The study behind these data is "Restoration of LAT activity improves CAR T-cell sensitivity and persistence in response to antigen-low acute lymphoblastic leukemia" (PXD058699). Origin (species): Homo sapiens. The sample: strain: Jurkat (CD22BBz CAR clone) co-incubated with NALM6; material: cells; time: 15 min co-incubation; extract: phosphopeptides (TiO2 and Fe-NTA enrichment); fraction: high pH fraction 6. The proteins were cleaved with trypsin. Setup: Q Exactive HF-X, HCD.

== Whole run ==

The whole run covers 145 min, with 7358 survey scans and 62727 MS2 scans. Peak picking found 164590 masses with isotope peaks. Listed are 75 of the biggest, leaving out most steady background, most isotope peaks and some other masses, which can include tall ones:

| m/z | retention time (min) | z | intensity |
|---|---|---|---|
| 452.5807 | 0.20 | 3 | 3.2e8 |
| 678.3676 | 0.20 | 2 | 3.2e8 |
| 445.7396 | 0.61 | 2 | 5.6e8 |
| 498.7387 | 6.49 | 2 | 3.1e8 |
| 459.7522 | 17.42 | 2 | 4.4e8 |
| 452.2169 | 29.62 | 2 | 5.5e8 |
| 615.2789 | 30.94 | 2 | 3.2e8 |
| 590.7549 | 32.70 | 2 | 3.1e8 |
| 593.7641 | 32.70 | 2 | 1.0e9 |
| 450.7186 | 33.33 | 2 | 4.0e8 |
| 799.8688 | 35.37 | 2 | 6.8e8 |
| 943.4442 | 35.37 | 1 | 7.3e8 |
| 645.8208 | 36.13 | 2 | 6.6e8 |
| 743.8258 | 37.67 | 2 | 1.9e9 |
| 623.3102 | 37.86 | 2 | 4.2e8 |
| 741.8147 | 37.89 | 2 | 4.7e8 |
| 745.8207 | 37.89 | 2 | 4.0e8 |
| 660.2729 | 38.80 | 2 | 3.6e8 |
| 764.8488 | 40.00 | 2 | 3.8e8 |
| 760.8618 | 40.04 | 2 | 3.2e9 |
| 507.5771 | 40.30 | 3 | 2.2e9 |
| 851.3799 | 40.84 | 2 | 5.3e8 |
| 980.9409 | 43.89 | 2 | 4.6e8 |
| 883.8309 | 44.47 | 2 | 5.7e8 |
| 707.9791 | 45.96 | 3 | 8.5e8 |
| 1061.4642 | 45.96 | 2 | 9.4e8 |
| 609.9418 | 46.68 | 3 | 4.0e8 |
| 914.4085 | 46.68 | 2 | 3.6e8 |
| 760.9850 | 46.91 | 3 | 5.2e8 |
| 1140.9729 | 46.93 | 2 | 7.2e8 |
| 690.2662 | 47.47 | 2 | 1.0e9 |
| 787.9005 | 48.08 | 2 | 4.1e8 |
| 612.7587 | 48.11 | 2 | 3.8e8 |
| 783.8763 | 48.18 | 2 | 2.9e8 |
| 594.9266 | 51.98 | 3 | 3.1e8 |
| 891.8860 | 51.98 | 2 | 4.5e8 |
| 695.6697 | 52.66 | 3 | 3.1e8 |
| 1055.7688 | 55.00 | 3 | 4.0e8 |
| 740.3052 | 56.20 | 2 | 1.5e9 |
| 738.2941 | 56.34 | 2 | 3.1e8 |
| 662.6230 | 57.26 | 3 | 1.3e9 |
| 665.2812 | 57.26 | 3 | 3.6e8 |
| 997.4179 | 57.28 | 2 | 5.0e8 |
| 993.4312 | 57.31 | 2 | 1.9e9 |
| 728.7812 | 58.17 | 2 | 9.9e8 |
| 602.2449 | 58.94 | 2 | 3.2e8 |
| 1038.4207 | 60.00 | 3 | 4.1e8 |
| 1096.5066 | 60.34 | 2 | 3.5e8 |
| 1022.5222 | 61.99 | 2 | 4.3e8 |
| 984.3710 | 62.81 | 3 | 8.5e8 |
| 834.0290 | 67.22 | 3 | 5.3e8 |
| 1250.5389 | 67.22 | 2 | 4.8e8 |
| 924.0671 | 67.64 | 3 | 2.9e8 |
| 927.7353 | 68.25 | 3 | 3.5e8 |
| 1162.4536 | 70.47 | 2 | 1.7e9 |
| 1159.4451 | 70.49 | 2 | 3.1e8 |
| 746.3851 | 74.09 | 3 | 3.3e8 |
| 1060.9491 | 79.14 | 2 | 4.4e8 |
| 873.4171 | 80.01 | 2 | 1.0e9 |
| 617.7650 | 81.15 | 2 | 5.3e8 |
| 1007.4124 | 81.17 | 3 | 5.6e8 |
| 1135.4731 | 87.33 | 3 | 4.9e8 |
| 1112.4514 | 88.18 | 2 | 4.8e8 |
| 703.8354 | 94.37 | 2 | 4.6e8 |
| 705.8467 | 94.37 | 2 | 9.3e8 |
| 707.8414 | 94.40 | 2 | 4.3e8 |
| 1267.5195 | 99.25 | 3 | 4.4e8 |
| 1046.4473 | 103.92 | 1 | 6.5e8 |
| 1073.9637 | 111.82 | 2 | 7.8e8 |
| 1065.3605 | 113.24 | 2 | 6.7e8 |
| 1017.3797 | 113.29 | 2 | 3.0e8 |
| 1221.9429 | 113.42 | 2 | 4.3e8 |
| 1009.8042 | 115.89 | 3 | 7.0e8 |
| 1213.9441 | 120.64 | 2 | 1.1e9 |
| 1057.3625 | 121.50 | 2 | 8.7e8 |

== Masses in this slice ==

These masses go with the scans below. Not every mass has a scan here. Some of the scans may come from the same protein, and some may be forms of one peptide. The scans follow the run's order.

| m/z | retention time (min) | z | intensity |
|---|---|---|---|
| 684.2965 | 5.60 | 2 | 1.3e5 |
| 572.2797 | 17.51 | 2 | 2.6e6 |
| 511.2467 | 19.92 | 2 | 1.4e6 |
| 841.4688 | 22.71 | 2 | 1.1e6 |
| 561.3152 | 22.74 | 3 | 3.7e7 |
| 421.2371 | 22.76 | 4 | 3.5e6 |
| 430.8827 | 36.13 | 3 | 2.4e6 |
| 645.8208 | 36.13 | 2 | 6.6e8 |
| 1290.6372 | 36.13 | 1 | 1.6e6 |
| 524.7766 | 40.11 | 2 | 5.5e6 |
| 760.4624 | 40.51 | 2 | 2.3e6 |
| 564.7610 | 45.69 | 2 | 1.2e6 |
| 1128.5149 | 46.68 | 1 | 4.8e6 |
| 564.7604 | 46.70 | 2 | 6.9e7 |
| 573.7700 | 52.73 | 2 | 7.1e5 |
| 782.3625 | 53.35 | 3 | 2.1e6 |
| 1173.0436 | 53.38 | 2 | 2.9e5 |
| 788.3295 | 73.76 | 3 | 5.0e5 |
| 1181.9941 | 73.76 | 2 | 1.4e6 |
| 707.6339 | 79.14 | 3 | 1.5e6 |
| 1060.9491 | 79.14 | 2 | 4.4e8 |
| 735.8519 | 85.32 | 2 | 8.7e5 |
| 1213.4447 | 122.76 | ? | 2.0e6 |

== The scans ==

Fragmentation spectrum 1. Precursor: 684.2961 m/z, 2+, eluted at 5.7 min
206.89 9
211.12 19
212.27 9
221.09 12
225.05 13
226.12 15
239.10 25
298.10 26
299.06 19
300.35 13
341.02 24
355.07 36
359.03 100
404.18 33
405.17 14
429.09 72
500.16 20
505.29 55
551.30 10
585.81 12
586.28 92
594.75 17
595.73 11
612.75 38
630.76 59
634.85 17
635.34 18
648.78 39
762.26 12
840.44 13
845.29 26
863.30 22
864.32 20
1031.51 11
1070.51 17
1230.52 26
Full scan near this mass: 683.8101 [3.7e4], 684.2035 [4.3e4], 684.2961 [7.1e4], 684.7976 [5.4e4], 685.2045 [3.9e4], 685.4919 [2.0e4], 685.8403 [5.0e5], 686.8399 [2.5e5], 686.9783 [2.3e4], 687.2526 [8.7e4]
Labelled peaks: y4 (505.29), b7-18 (845.29), b2 (298.10), y10 (1230.52), b7 (863.30), y9 (1070.51), y7 (840.44), b6 (762.26)
Hits:
1) HC[+57.0215]DDSFTPQEK[+4.0251] (prob. 99%)
Source protein: Oxygen-dependent coproporphyrinogen-III oxidase, mitochondrial (CPOX, P36551)

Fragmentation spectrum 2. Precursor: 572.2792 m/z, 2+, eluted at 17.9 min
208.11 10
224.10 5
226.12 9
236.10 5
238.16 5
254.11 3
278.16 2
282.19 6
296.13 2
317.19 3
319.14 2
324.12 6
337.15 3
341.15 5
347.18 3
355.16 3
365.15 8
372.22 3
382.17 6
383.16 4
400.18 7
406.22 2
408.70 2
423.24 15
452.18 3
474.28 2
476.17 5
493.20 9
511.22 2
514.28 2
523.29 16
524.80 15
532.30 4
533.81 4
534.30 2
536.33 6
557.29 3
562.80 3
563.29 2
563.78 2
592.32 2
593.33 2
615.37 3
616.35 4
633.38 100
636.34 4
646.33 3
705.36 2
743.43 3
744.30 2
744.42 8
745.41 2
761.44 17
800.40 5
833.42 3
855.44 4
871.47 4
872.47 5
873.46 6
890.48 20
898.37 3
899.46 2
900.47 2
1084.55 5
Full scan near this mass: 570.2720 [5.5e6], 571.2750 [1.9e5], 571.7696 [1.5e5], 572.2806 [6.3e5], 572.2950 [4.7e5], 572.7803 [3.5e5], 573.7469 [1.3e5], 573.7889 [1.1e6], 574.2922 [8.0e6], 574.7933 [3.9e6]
Labelled peaks: parent-98(2+) (523.29), y2 (282.19), y6 (636.34), y8-98 (833.42), y7-98 (705.36)
Hits:
1) VIQS[+79.9663]PAADTR[+6.0201] (prob. 75%)
Source protein: Zinc finger protein 507 (ZNF507, Q8TCN5), if the peptide is right

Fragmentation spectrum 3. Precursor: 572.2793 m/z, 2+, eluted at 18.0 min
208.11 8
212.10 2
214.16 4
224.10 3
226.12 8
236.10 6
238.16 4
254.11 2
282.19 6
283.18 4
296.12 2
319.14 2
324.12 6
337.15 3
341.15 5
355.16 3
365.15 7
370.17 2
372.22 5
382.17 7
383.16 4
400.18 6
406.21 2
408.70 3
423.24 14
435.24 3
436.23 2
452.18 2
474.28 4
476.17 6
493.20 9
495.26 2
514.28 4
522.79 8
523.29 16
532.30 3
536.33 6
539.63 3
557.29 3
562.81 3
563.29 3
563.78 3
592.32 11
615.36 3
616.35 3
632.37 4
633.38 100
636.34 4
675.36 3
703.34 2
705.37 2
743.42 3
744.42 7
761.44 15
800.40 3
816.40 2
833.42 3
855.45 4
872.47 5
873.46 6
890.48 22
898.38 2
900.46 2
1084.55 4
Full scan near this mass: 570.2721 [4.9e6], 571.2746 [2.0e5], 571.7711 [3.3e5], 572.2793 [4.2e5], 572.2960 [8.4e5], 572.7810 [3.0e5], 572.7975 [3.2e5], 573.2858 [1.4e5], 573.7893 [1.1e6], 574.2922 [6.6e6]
Labelled peaks: parent-98(2+) (523.29), y2 (282.19), y6 (636.34), y8-98 (833.42), y7-98 (705.37)
Hits:
1) VIQS[+79.9663]PAADTR[+6.0201] (prob. 75%)
Source protein: Zinc finger protein 507 (ZNF507, Q8TCN5), if the peptide is right

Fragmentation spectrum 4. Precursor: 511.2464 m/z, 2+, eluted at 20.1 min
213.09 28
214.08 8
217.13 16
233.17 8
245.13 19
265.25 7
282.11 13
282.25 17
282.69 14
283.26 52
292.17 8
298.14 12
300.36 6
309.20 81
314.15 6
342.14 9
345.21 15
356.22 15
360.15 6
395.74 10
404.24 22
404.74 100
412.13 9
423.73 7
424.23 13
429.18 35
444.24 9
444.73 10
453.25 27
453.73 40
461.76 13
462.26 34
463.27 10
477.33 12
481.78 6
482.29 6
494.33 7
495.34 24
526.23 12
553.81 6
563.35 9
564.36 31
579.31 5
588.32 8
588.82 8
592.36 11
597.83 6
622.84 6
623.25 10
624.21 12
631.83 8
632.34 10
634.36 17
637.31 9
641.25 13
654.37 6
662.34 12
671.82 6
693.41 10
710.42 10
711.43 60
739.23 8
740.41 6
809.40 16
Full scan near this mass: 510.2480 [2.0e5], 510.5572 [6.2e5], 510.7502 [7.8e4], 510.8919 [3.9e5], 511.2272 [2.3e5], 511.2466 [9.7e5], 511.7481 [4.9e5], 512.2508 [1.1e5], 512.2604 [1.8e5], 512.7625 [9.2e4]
Labelled peaks: y7-98(2+) (404.74), y6-98 (711.43), y2 (283.26), y7(2+) (453.73), b4-98 (429.18), parent-98(2+) (462.26), y5-98 (564.36), b2 (213.09), y4 (495.34), internal PF (245.13), y6 (809.40), internal PF-28 (217.13), internal PDK[+4.0251] (345.21), y6-98(2+) (356.22), y5-98(2+) (282.69), b6-98 (641.25), y5 (662.34), b5-98 (526.23), b5 (624.21), y4-18 (477.33), y7-18(2+) (444.73), b3-18 (342.14), internal PFS[+79.9663] (412.13), b6 (739.23), y2-18 (265.25), b3 (360.15)
Hits:
1) DPFS[+79.9663]PDK[+4.0251]K[+4.0251] (prob. 99%)
Source protein: Breast cancer metastasis-suppressor 1-like protein (BRMS1L, Q5PSV4)

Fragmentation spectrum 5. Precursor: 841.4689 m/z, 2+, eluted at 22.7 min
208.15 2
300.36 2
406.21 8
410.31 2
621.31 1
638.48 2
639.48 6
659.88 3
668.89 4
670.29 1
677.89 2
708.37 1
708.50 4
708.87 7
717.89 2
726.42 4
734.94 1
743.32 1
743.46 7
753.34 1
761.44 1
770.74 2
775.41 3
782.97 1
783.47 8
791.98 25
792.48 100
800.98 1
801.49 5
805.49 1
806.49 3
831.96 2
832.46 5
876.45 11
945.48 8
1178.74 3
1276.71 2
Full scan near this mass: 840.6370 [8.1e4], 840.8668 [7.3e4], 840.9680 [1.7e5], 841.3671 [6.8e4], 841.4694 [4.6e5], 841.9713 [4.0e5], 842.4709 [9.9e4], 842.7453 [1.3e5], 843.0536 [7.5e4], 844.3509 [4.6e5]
Labelled peaks: parent-98(2+) (792.48), b8 (876.45), b4 (406.21), b9-98 (945.48), b12-18(2+) (708.87), y5 (639.48), parent-18(2+) (832.46), y6-98 (708.50), b12-98(2+) (668.89), y6 (806.49), y10-98 (1178.74), y10 (1276.71), y3 (410.31), b12(2+) (717.89), b7 (761.44)
Hits:
1) R[+6.0201]AGDLLEDS[+79.9663]PK[+4.0251]R[+6.0201]PK[+4.0251] (prob. 85%)
Source protein: Hepatoma-derived growth factor (HDGF, P51858)

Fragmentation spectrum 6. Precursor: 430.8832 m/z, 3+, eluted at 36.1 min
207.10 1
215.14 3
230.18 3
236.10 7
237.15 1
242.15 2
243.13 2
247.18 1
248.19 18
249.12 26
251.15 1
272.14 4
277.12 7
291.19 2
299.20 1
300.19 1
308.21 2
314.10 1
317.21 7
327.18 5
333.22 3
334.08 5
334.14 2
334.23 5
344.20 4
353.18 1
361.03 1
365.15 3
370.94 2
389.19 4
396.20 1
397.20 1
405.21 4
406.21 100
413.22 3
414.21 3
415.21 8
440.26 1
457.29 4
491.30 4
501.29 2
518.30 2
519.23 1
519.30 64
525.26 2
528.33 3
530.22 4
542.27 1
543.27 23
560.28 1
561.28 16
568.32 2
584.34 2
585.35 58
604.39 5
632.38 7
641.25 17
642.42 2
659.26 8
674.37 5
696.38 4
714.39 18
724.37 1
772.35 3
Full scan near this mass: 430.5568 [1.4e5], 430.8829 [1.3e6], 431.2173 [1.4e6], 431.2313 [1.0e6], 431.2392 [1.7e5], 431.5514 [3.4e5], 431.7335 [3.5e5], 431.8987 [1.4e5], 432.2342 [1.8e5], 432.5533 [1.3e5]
Labelled peaks: b4 (406.21), b5 (519.30), y2 (248.19), y5-18 (641.25), y5-98 (561.28), y5 (659.26), b6 (632.38), y3-98 (317.21), a6 (604.39), y6-98 (674.37), a5 (491.30), y4 (530.22), b4-17 (389.19), y2-18 (230.18), y6 (772.35), internal LE-28 (215.14), b3 (291.19), b5-18 (501.29), internal LE (243.13), b5-18(2+) (251.15)
Hits:
1) R[+6.0201]AGDLLEDS[+79.9663]PK[+4.0251] (prob. 99%)
Source protein: Hepatoma-derived growth factor (HDGF, P51858)

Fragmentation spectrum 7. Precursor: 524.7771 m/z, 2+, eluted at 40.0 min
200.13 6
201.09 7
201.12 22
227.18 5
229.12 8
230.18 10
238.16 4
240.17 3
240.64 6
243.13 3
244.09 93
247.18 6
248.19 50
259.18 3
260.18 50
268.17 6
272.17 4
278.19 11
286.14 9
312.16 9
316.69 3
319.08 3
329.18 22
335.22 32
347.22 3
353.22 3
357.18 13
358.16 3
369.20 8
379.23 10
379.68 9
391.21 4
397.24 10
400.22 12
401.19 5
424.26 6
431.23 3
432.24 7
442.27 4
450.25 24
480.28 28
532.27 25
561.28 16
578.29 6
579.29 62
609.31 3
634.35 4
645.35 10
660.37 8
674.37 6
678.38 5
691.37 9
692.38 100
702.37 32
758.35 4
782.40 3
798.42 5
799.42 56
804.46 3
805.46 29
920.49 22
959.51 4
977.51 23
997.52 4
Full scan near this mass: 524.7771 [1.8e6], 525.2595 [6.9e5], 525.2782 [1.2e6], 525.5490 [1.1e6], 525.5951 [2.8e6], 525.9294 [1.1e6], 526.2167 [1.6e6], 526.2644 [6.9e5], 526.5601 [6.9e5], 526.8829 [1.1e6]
Labelled peaks: y6 (692.38), b3 (244.09), y5 (579.29), y2 (248.19), y3 (335.22), y7 (805.46), y4 (450.25), y9 (977.51), internal DL-28 (201.12), a4 (329.18), y8 (920.49), y5-18 (561.28), b4 (357.18), y2-18 (230.18), internal GDL (286.14), internal DL (229.12), y4-18 (432.24), y6-18 (674.37), internal LL (227.18), y9-18 (959.51), internal LED (358.16), internal LE (243.13)
Hits:
1) AGDLLEDSPK[+4.0251] (prob. 99%)
Source protein: Hepatoma-derived growth factor (HDGF, P51858)

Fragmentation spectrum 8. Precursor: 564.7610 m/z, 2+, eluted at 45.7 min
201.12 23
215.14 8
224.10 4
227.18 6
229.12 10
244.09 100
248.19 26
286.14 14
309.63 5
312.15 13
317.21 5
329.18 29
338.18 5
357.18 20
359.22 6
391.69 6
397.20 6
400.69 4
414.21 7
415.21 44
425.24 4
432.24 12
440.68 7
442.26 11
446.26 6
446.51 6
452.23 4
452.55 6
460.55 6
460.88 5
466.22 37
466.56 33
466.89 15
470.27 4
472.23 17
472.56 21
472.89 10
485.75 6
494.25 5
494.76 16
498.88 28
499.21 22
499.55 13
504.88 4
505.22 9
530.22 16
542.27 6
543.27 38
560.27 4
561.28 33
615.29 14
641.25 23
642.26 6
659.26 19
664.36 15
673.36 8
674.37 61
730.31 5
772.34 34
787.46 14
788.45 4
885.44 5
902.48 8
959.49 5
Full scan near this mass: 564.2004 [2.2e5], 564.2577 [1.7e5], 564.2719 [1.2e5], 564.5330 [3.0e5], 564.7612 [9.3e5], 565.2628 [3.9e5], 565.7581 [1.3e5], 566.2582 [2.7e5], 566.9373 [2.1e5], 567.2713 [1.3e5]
Relative to scan 7, this peptide measures about 79.97 Da heavier. Recurring here: that scan's b3, b4 and y2. Moved by the same mass: scan 7's y4 to 530.22, y5 to 659.26, y6 to 772.34, y7 to 885.44.
Labelled peaks: b3 (244.09), y6-98 (674.37), y6 (772.34), y5-98 (561.28), a4 (329.18), y2 (248.19), y5-18 (641.25), b4 (357.18), y5 (659.26), y4 (530.22), y7-98 (787.46), internal GDL (286.14), y4-98 (432.24), a5 (442.26), y8-98 (902.48), y9-98 (959.49), y3-98 (317.21), y7 (885.44), b5 (470.27)
Hits:
1) AGDLLEDS[+79.9663]PK[+4.0251] (prob. 99%)
Source protein: Hepatoma-derived growth factor (HDGF, P51858)

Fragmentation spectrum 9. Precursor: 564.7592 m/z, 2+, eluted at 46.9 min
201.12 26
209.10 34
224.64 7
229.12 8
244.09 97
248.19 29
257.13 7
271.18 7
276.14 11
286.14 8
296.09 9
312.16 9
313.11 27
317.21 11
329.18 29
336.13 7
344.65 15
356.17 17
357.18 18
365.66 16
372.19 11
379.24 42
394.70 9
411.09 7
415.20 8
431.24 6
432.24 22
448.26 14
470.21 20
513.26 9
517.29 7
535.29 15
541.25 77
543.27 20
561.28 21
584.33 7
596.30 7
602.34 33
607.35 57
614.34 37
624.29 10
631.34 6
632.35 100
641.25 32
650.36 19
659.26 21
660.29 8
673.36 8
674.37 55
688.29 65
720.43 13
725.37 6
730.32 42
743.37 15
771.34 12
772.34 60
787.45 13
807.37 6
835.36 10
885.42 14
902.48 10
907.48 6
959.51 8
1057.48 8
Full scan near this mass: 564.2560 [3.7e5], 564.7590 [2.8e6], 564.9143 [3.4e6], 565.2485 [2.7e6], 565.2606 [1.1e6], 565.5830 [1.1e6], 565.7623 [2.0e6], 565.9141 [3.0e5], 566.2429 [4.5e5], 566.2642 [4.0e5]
Same precursor as scan 8. Shared peaks include scan 8's b3, b4, y2, y5, y6 and y7.
Labelled peaks: b3 (244.09), y6 (772.34), y6-98 (674.37), y5-18 (641.25), y2 (248.19), a4 (329.18), y4-98 (432.24), y5 (659.26), y5-98 (561.28), b4 (357.18), y7 (885.42), y7-98 (787.45), y3-98 (317.21), y8-98 (902.48), y9 (1057.48), internal GDL (286.14), y9-98 (959.51)
Hits:
1) AGDLLEDS[+79.9663]PK[+4.0251] (prob. 99%)
Source protein: Hepatoma-derived growth factor (HDGF, P51858)

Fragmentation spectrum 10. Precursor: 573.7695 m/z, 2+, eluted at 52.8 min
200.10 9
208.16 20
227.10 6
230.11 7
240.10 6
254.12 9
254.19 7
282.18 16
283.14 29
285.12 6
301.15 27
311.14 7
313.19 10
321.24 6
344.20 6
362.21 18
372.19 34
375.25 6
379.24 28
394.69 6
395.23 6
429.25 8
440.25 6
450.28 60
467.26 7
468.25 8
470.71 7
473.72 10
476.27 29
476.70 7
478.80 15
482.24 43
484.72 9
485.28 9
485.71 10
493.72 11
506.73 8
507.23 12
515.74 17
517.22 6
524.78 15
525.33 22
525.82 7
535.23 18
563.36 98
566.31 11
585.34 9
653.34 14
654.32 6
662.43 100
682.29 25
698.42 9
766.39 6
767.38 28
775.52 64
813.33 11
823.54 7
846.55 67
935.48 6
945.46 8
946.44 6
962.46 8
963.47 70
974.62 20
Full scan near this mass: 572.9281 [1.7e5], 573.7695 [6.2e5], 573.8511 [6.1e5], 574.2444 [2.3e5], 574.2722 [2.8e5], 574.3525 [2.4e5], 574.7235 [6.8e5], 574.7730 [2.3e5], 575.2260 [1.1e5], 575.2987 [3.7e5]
Labelled peaks: y6 (767.38), y2 (282.18), parent-98(2+) (524.78), y5 (653.34), y4 (566.31), y3 (429.25), y8-98(2+) (468.25), y8(2+) (517.22), y8-98 (935.48)
Hits:
1) LS[+79.9663]VNSHFMK[+4.0251] (prob. 85%)
Source protein: Acyl carrier protein, mitochondrial (NDUFAB1, O14561)

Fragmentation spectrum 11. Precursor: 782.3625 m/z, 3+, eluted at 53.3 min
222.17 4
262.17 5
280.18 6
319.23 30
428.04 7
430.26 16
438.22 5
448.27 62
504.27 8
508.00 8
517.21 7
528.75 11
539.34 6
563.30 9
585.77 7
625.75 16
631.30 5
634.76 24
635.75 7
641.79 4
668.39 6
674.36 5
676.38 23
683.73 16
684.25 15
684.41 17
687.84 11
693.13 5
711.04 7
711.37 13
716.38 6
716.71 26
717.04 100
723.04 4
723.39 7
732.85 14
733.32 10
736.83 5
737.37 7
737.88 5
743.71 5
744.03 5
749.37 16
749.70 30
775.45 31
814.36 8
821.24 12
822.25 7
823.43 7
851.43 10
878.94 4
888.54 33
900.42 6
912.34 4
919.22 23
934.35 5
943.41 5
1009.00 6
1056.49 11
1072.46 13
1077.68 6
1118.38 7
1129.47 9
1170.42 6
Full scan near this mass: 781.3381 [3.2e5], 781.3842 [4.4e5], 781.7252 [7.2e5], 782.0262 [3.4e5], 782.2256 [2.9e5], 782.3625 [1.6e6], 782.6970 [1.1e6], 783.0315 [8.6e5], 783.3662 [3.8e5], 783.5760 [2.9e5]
Labelled peaks: y4 (448.27), y8 (888.54), y7 (775.45), parent-98(3+) (749.70), y3 (319.23), y6 (676.38), y4-18 (430.26), y5 (563.30), b5 (504.27), y10(2+) (539.34), y10 (1077.68), b17-98(2+) (900.42), b11-98 (1170.42), b14-98(2+) (736.83), y2 (222.17), b9-98 (912.34)
Hits:
1) K[+4.0251]GNAEGS[+79.9663]S[+79.9663]DEEGK[+4.0251]LVIDEPAK[+4.0251] (prob. 99%)
Source protein: Hepatoma-derived growth factor (HDGF, P51858)

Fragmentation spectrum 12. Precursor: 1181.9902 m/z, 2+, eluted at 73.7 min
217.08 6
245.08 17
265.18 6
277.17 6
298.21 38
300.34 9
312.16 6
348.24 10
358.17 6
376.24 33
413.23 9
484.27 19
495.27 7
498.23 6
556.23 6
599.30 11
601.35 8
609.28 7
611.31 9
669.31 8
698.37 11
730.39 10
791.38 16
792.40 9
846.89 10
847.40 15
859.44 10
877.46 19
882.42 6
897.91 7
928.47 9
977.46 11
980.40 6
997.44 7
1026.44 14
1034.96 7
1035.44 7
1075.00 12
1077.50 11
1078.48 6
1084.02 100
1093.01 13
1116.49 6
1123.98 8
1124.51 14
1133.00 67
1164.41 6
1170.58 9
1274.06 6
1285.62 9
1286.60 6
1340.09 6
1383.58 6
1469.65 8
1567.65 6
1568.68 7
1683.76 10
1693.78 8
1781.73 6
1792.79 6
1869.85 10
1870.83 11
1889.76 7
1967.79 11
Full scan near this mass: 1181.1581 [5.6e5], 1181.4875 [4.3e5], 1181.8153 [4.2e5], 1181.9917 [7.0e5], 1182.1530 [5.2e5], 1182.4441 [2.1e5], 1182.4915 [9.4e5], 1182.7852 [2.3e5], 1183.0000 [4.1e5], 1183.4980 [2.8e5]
Labelled peaks: parent-98(2+) (1133.00), y2 (298.21), b3 (376.24), y4 (484.27), internal ED (245.08), b8 (1026.44), y6 (698.37), b17-98 (1967.79), y5 (599.30), b6 (730.39), b7 (859.44), a3 (348.24), b10-98 (1170.58), b11-98 (1285.62), b8-98 (928.47), y3 (413.23), b5 (601.35), y9-98 (997.44), y16-98 (1889.76), internal ED-28 (217.08), y8-98 (882.42), b15-98 (1781.73), b13-98 (1567.65), y8 (980.40), b2 (277.17), b11 (1383.58)
Hits:
1) R[+6.0201]NVPQEES[+79.9663]LEDS[+79.9663]DVDADFK[+4.0251] (prob. 99%)
Source protein: Importin subunit alpha-4 (KPNA3, O00505)

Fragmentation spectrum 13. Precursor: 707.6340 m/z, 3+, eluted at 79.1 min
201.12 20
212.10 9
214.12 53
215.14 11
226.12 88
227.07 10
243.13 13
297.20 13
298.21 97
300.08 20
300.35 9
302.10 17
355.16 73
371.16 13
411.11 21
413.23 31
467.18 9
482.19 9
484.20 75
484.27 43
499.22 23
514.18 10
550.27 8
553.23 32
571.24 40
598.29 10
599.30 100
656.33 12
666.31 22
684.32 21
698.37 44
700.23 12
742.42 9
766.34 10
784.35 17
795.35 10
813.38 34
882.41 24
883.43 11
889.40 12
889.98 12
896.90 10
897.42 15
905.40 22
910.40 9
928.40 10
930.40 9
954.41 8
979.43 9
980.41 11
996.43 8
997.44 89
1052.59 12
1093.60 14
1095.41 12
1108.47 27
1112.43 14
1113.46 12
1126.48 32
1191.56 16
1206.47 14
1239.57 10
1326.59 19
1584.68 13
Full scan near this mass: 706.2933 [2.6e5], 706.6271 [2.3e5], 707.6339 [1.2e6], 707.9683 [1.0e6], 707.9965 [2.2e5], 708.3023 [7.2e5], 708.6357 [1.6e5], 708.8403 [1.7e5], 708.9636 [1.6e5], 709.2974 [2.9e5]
Compared with scan 12, this peptide measures about 242.09 Da lighter. The peaks in common include that scan's y2, y3, y4, y5 and y6. Shifted by that mass: that scan's b8 to 784.35 (b7 here).
Labelled peaks: y5 (599.30), y2 (298.21), y9-98 (997.44), internal PQ (226.12), internal PQEE (484.20), internal PQE (355.16), b2 (214.12), y6 (698.37), y4 (484.27), internal PQEES (571.24), y10-98 (1126.48), y3 (413.23), y8-98 (882.41), y9-98(2+) (499.22), y16-98(2+) (905.40), internal PQEESL (684.32), internal SL (201.12), y12-98 (1326.59), b7 (784.35), internal DAD (302.10), b8 (897.42), y10-18 (1206.47), internal LE (243.13), y14-98 (1584.68), y9 (1095.41), internal LE-28 (215.14), y11-98 (1239.57), b7-18 (766.34), y8-17(2+) (482.19)
Hits:
1) NVPQEESLEDS[+79.9663]DVDADFK[+4.0251] (prob. 99%)
Source protein: Importin subunit alpha-4 (KPNA3, O00505)

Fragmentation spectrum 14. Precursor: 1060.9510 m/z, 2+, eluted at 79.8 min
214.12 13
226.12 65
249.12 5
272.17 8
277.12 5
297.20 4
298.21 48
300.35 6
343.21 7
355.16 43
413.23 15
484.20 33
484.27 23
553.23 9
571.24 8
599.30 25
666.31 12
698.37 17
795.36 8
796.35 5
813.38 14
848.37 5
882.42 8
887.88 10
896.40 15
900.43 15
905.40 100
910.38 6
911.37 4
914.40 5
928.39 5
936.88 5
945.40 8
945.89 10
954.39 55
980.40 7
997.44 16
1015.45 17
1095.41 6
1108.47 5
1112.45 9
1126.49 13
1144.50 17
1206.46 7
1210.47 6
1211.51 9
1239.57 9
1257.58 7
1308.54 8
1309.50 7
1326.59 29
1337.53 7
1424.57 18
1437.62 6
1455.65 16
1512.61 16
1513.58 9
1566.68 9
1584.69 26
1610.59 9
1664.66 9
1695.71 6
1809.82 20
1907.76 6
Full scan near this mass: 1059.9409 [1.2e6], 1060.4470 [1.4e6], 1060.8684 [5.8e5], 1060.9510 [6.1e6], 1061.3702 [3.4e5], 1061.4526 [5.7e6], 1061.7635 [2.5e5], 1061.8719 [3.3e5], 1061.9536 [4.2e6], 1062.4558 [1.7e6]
The same neutral mass as scan 13, in a different charge state. A modification may sit on another residue here, which would move the fragments between the two sites. Shared peaks include scan 13's b2, y2, y3, y4, y5 and y6.
Labelled peaks: y16-98(2+) (905.40), internal PQ (226.12), y16(2+) (954.39), y2 (298.21), internal PQE (355.16), internal PQEE (484.20), y12-98 (1326.59), y14-98 (1584.69), y5 (599.30), y4 (484.27), y16-98 (1809.82), y12 (1424.57), y6 (698.37), y9 (1015.45), y10 (1144.50), y9-18 (997.44), y13-98 (1455.65), y8 (900.43), y3 (413.23), y10-18 (1126.49), b2 (214.12), y16-17(2+) (945.89), y14-18 (1664.66), y11-18 (1239.57), y8-18 (882.42), y11 (1257.58), y16 (1907.76)
Hits:
1) NVPQEES[+79.9663]LEDSDVDADFK[+4.0251] (prob. 90%)
2) NVPQEESLEDS[+79.9663]DVDADFK[+4.0251] (prob. 10%)
Too few site-determining ions to place the modification firmly.
Source protein: Importin subunit alpha-4 (KPNA3, O00505)

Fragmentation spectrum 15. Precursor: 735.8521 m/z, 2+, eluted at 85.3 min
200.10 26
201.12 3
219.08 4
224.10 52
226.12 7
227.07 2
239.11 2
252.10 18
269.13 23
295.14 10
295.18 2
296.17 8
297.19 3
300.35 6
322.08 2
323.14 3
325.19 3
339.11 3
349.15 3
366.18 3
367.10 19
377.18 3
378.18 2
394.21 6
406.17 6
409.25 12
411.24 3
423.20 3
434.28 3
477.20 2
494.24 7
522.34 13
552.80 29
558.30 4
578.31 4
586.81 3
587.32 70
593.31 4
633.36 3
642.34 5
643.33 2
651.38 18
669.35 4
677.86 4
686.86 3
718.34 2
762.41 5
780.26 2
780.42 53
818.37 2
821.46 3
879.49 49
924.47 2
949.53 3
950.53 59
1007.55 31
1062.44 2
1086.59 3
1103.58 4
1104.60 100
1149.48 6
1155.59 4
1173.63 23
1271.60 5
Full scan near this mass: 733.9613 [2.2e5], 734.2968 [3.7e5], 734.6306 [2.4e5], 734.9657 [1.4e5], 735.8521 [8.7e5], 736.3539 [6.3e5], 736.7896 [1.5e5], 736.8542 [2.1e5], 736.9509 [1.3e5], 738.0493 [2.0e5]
Labelled peaks: y10 (1104.60), y11-98(2+) (587.32), y8 (950.53), y6 (780.42), y7 (879.49), y9 (1007.55), y10(2+) (552.80), b2 (200.10), b3-98 (269.13), y11-98 (1173.63), b3 (367.10), y5 (651.38), y4 (522.34), y3 (409.25), y2 (296.17), b6-98 (494.24), internal PGA (226.12), y6-18 (762.41), y11 (1271.60), b7-98 (593.31), parent-98(2+) (686.86), internal PGAV (325.19), b4-98 (366.18), b5-98 (423.20), y10-18 (1086.59), a3 (339.11), y5-18 (633.36), internal S[+79.9663]PG (322.08)
Hits:
1) AQS[+79.9663]PGAVEEILDR[+6.0201] (prob. 99%)
Source protein: BET1-like protein (BET1L, Q9NYM9)

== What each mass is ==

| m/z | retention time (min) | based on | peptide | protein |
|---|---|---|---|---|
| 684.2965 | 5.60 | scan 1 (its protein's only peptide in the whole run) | HC[+57.0215]DDSFTPQEK[+4.0251] | CPOX (rests on one peptide) |
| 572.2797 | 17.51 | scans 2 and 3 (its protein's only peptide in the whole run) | VIQS[+79.9663]PAADTR[+6.0201] (uncertain) | ZNF507, if the peptide is right (rests on one peptide) |
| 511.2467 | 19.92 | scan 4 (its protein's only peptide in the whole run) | DPFS[+79.9663]PDK[+4.0251]K[+4.0251] | BRMS1L (rests on one peptide) |
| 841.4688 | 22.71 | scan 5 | R[+6.0201]AGDLLEDS[+79.9663]PK[+4.0251]R[+6.0201]PK[+4.0251] | HDGF |
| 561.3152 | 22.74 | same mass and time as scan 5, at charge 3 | R[+6.0201]AGDLLEDS[+79.9663]PK[+4.0251]R[+6.0201]PK[+4.0251] | HDGF |
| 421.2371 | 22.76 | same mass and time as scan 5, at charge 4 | R[+6.0201]AGDLLEDS[+79.9663]PK[+4.0251]R[+6.0201]PK[+4.0251] | HDGF |
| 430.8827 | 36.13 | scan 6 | R[+6.0201]AGDLLEDS[+79.9663]PK[+4.0251] | HDGF |
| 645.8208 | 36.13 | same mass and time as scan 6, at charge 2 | R[+6.0201]AGDLLEDS[+79.9663]PK[+4.0251] | HDGF |
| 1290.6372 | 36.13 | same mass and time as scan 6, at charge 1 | R[+6.0201]AGDLLEDS[+79.9663]PK[+4.0251] | HDGF |
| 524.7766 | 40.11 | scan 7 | AGDLLEDSPK[+4.0251] | HDGF |
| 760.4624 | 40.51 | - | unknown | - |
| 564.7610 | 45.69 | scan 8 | AGDLLEDS[+79.9663]PK[+4.0251] | HDGF |
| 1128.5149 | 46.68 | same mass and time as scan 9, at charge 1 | AGDLLEDS[+79.9663]PK[+4.0251] | HDGF |
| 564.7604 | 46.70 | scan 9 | AGDLLEDS[+79.9663]PK[+4.0251] | HDGF |
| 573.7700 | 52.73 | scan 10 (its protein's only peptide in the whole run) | LS[+79.9663]VNSHFMK[+4.0251] | NDUFAB1 (rests on one peptide) |
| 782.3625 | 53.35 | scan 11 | K[+4.0251]GNAEGS[+79.9663]S[+79.9663]DEEGK[+4.0251]LVIDEPAK[+4.0251] | HDGF |
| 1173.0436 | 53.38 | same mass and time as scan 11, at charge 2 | K[+4.0251]GNAEGS[+79.9663]S[+79.9663]DEEGK[+4.0251]LVIDEPAK[+4.0251] | HDGF |
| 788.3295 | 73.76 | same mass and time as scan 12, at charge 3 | R[+6.0201]NVPQEES[+79.9663]LEDS[+79.9663]DVDADFK[+4.0251] | KPNA3 |
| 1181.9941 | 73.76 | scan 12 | R[+6.0201]NVPQEES[+79.9663]LEDS[+79.9663]DVDADFK[+4.0251] | KPNA3 |
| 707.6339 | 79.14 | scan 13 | NVPQEESLEDS[+79.9663]DVDADFK[+4.0251] | KPNA3 |
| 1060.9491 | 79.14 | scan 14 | NVPQEES[+79.9663]LEDSDVDADFK[+4.0251] (site uncertain) | KPNA3 |
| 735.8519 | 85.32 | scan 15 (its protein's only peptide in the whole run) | AQS[+79.9663]PGAVEEILDR[+6.0201] | BET1L (rests on one peptide) |
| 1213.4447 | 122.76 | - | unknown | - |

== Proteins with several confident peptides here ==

- Scans 5, 6, 7, 8, 9 and 11: 4 peptides of Hepatoma-derived growth factor (HDGF, P51858). These scans cover residues 126-146 and 157-170 of its 240 residues.
- Scans 12, 13 and 14: 2 peptides of Importin subunit alpha-4 (KPNA3, O00505). These scans cover residues 49-67 of its 521 residues.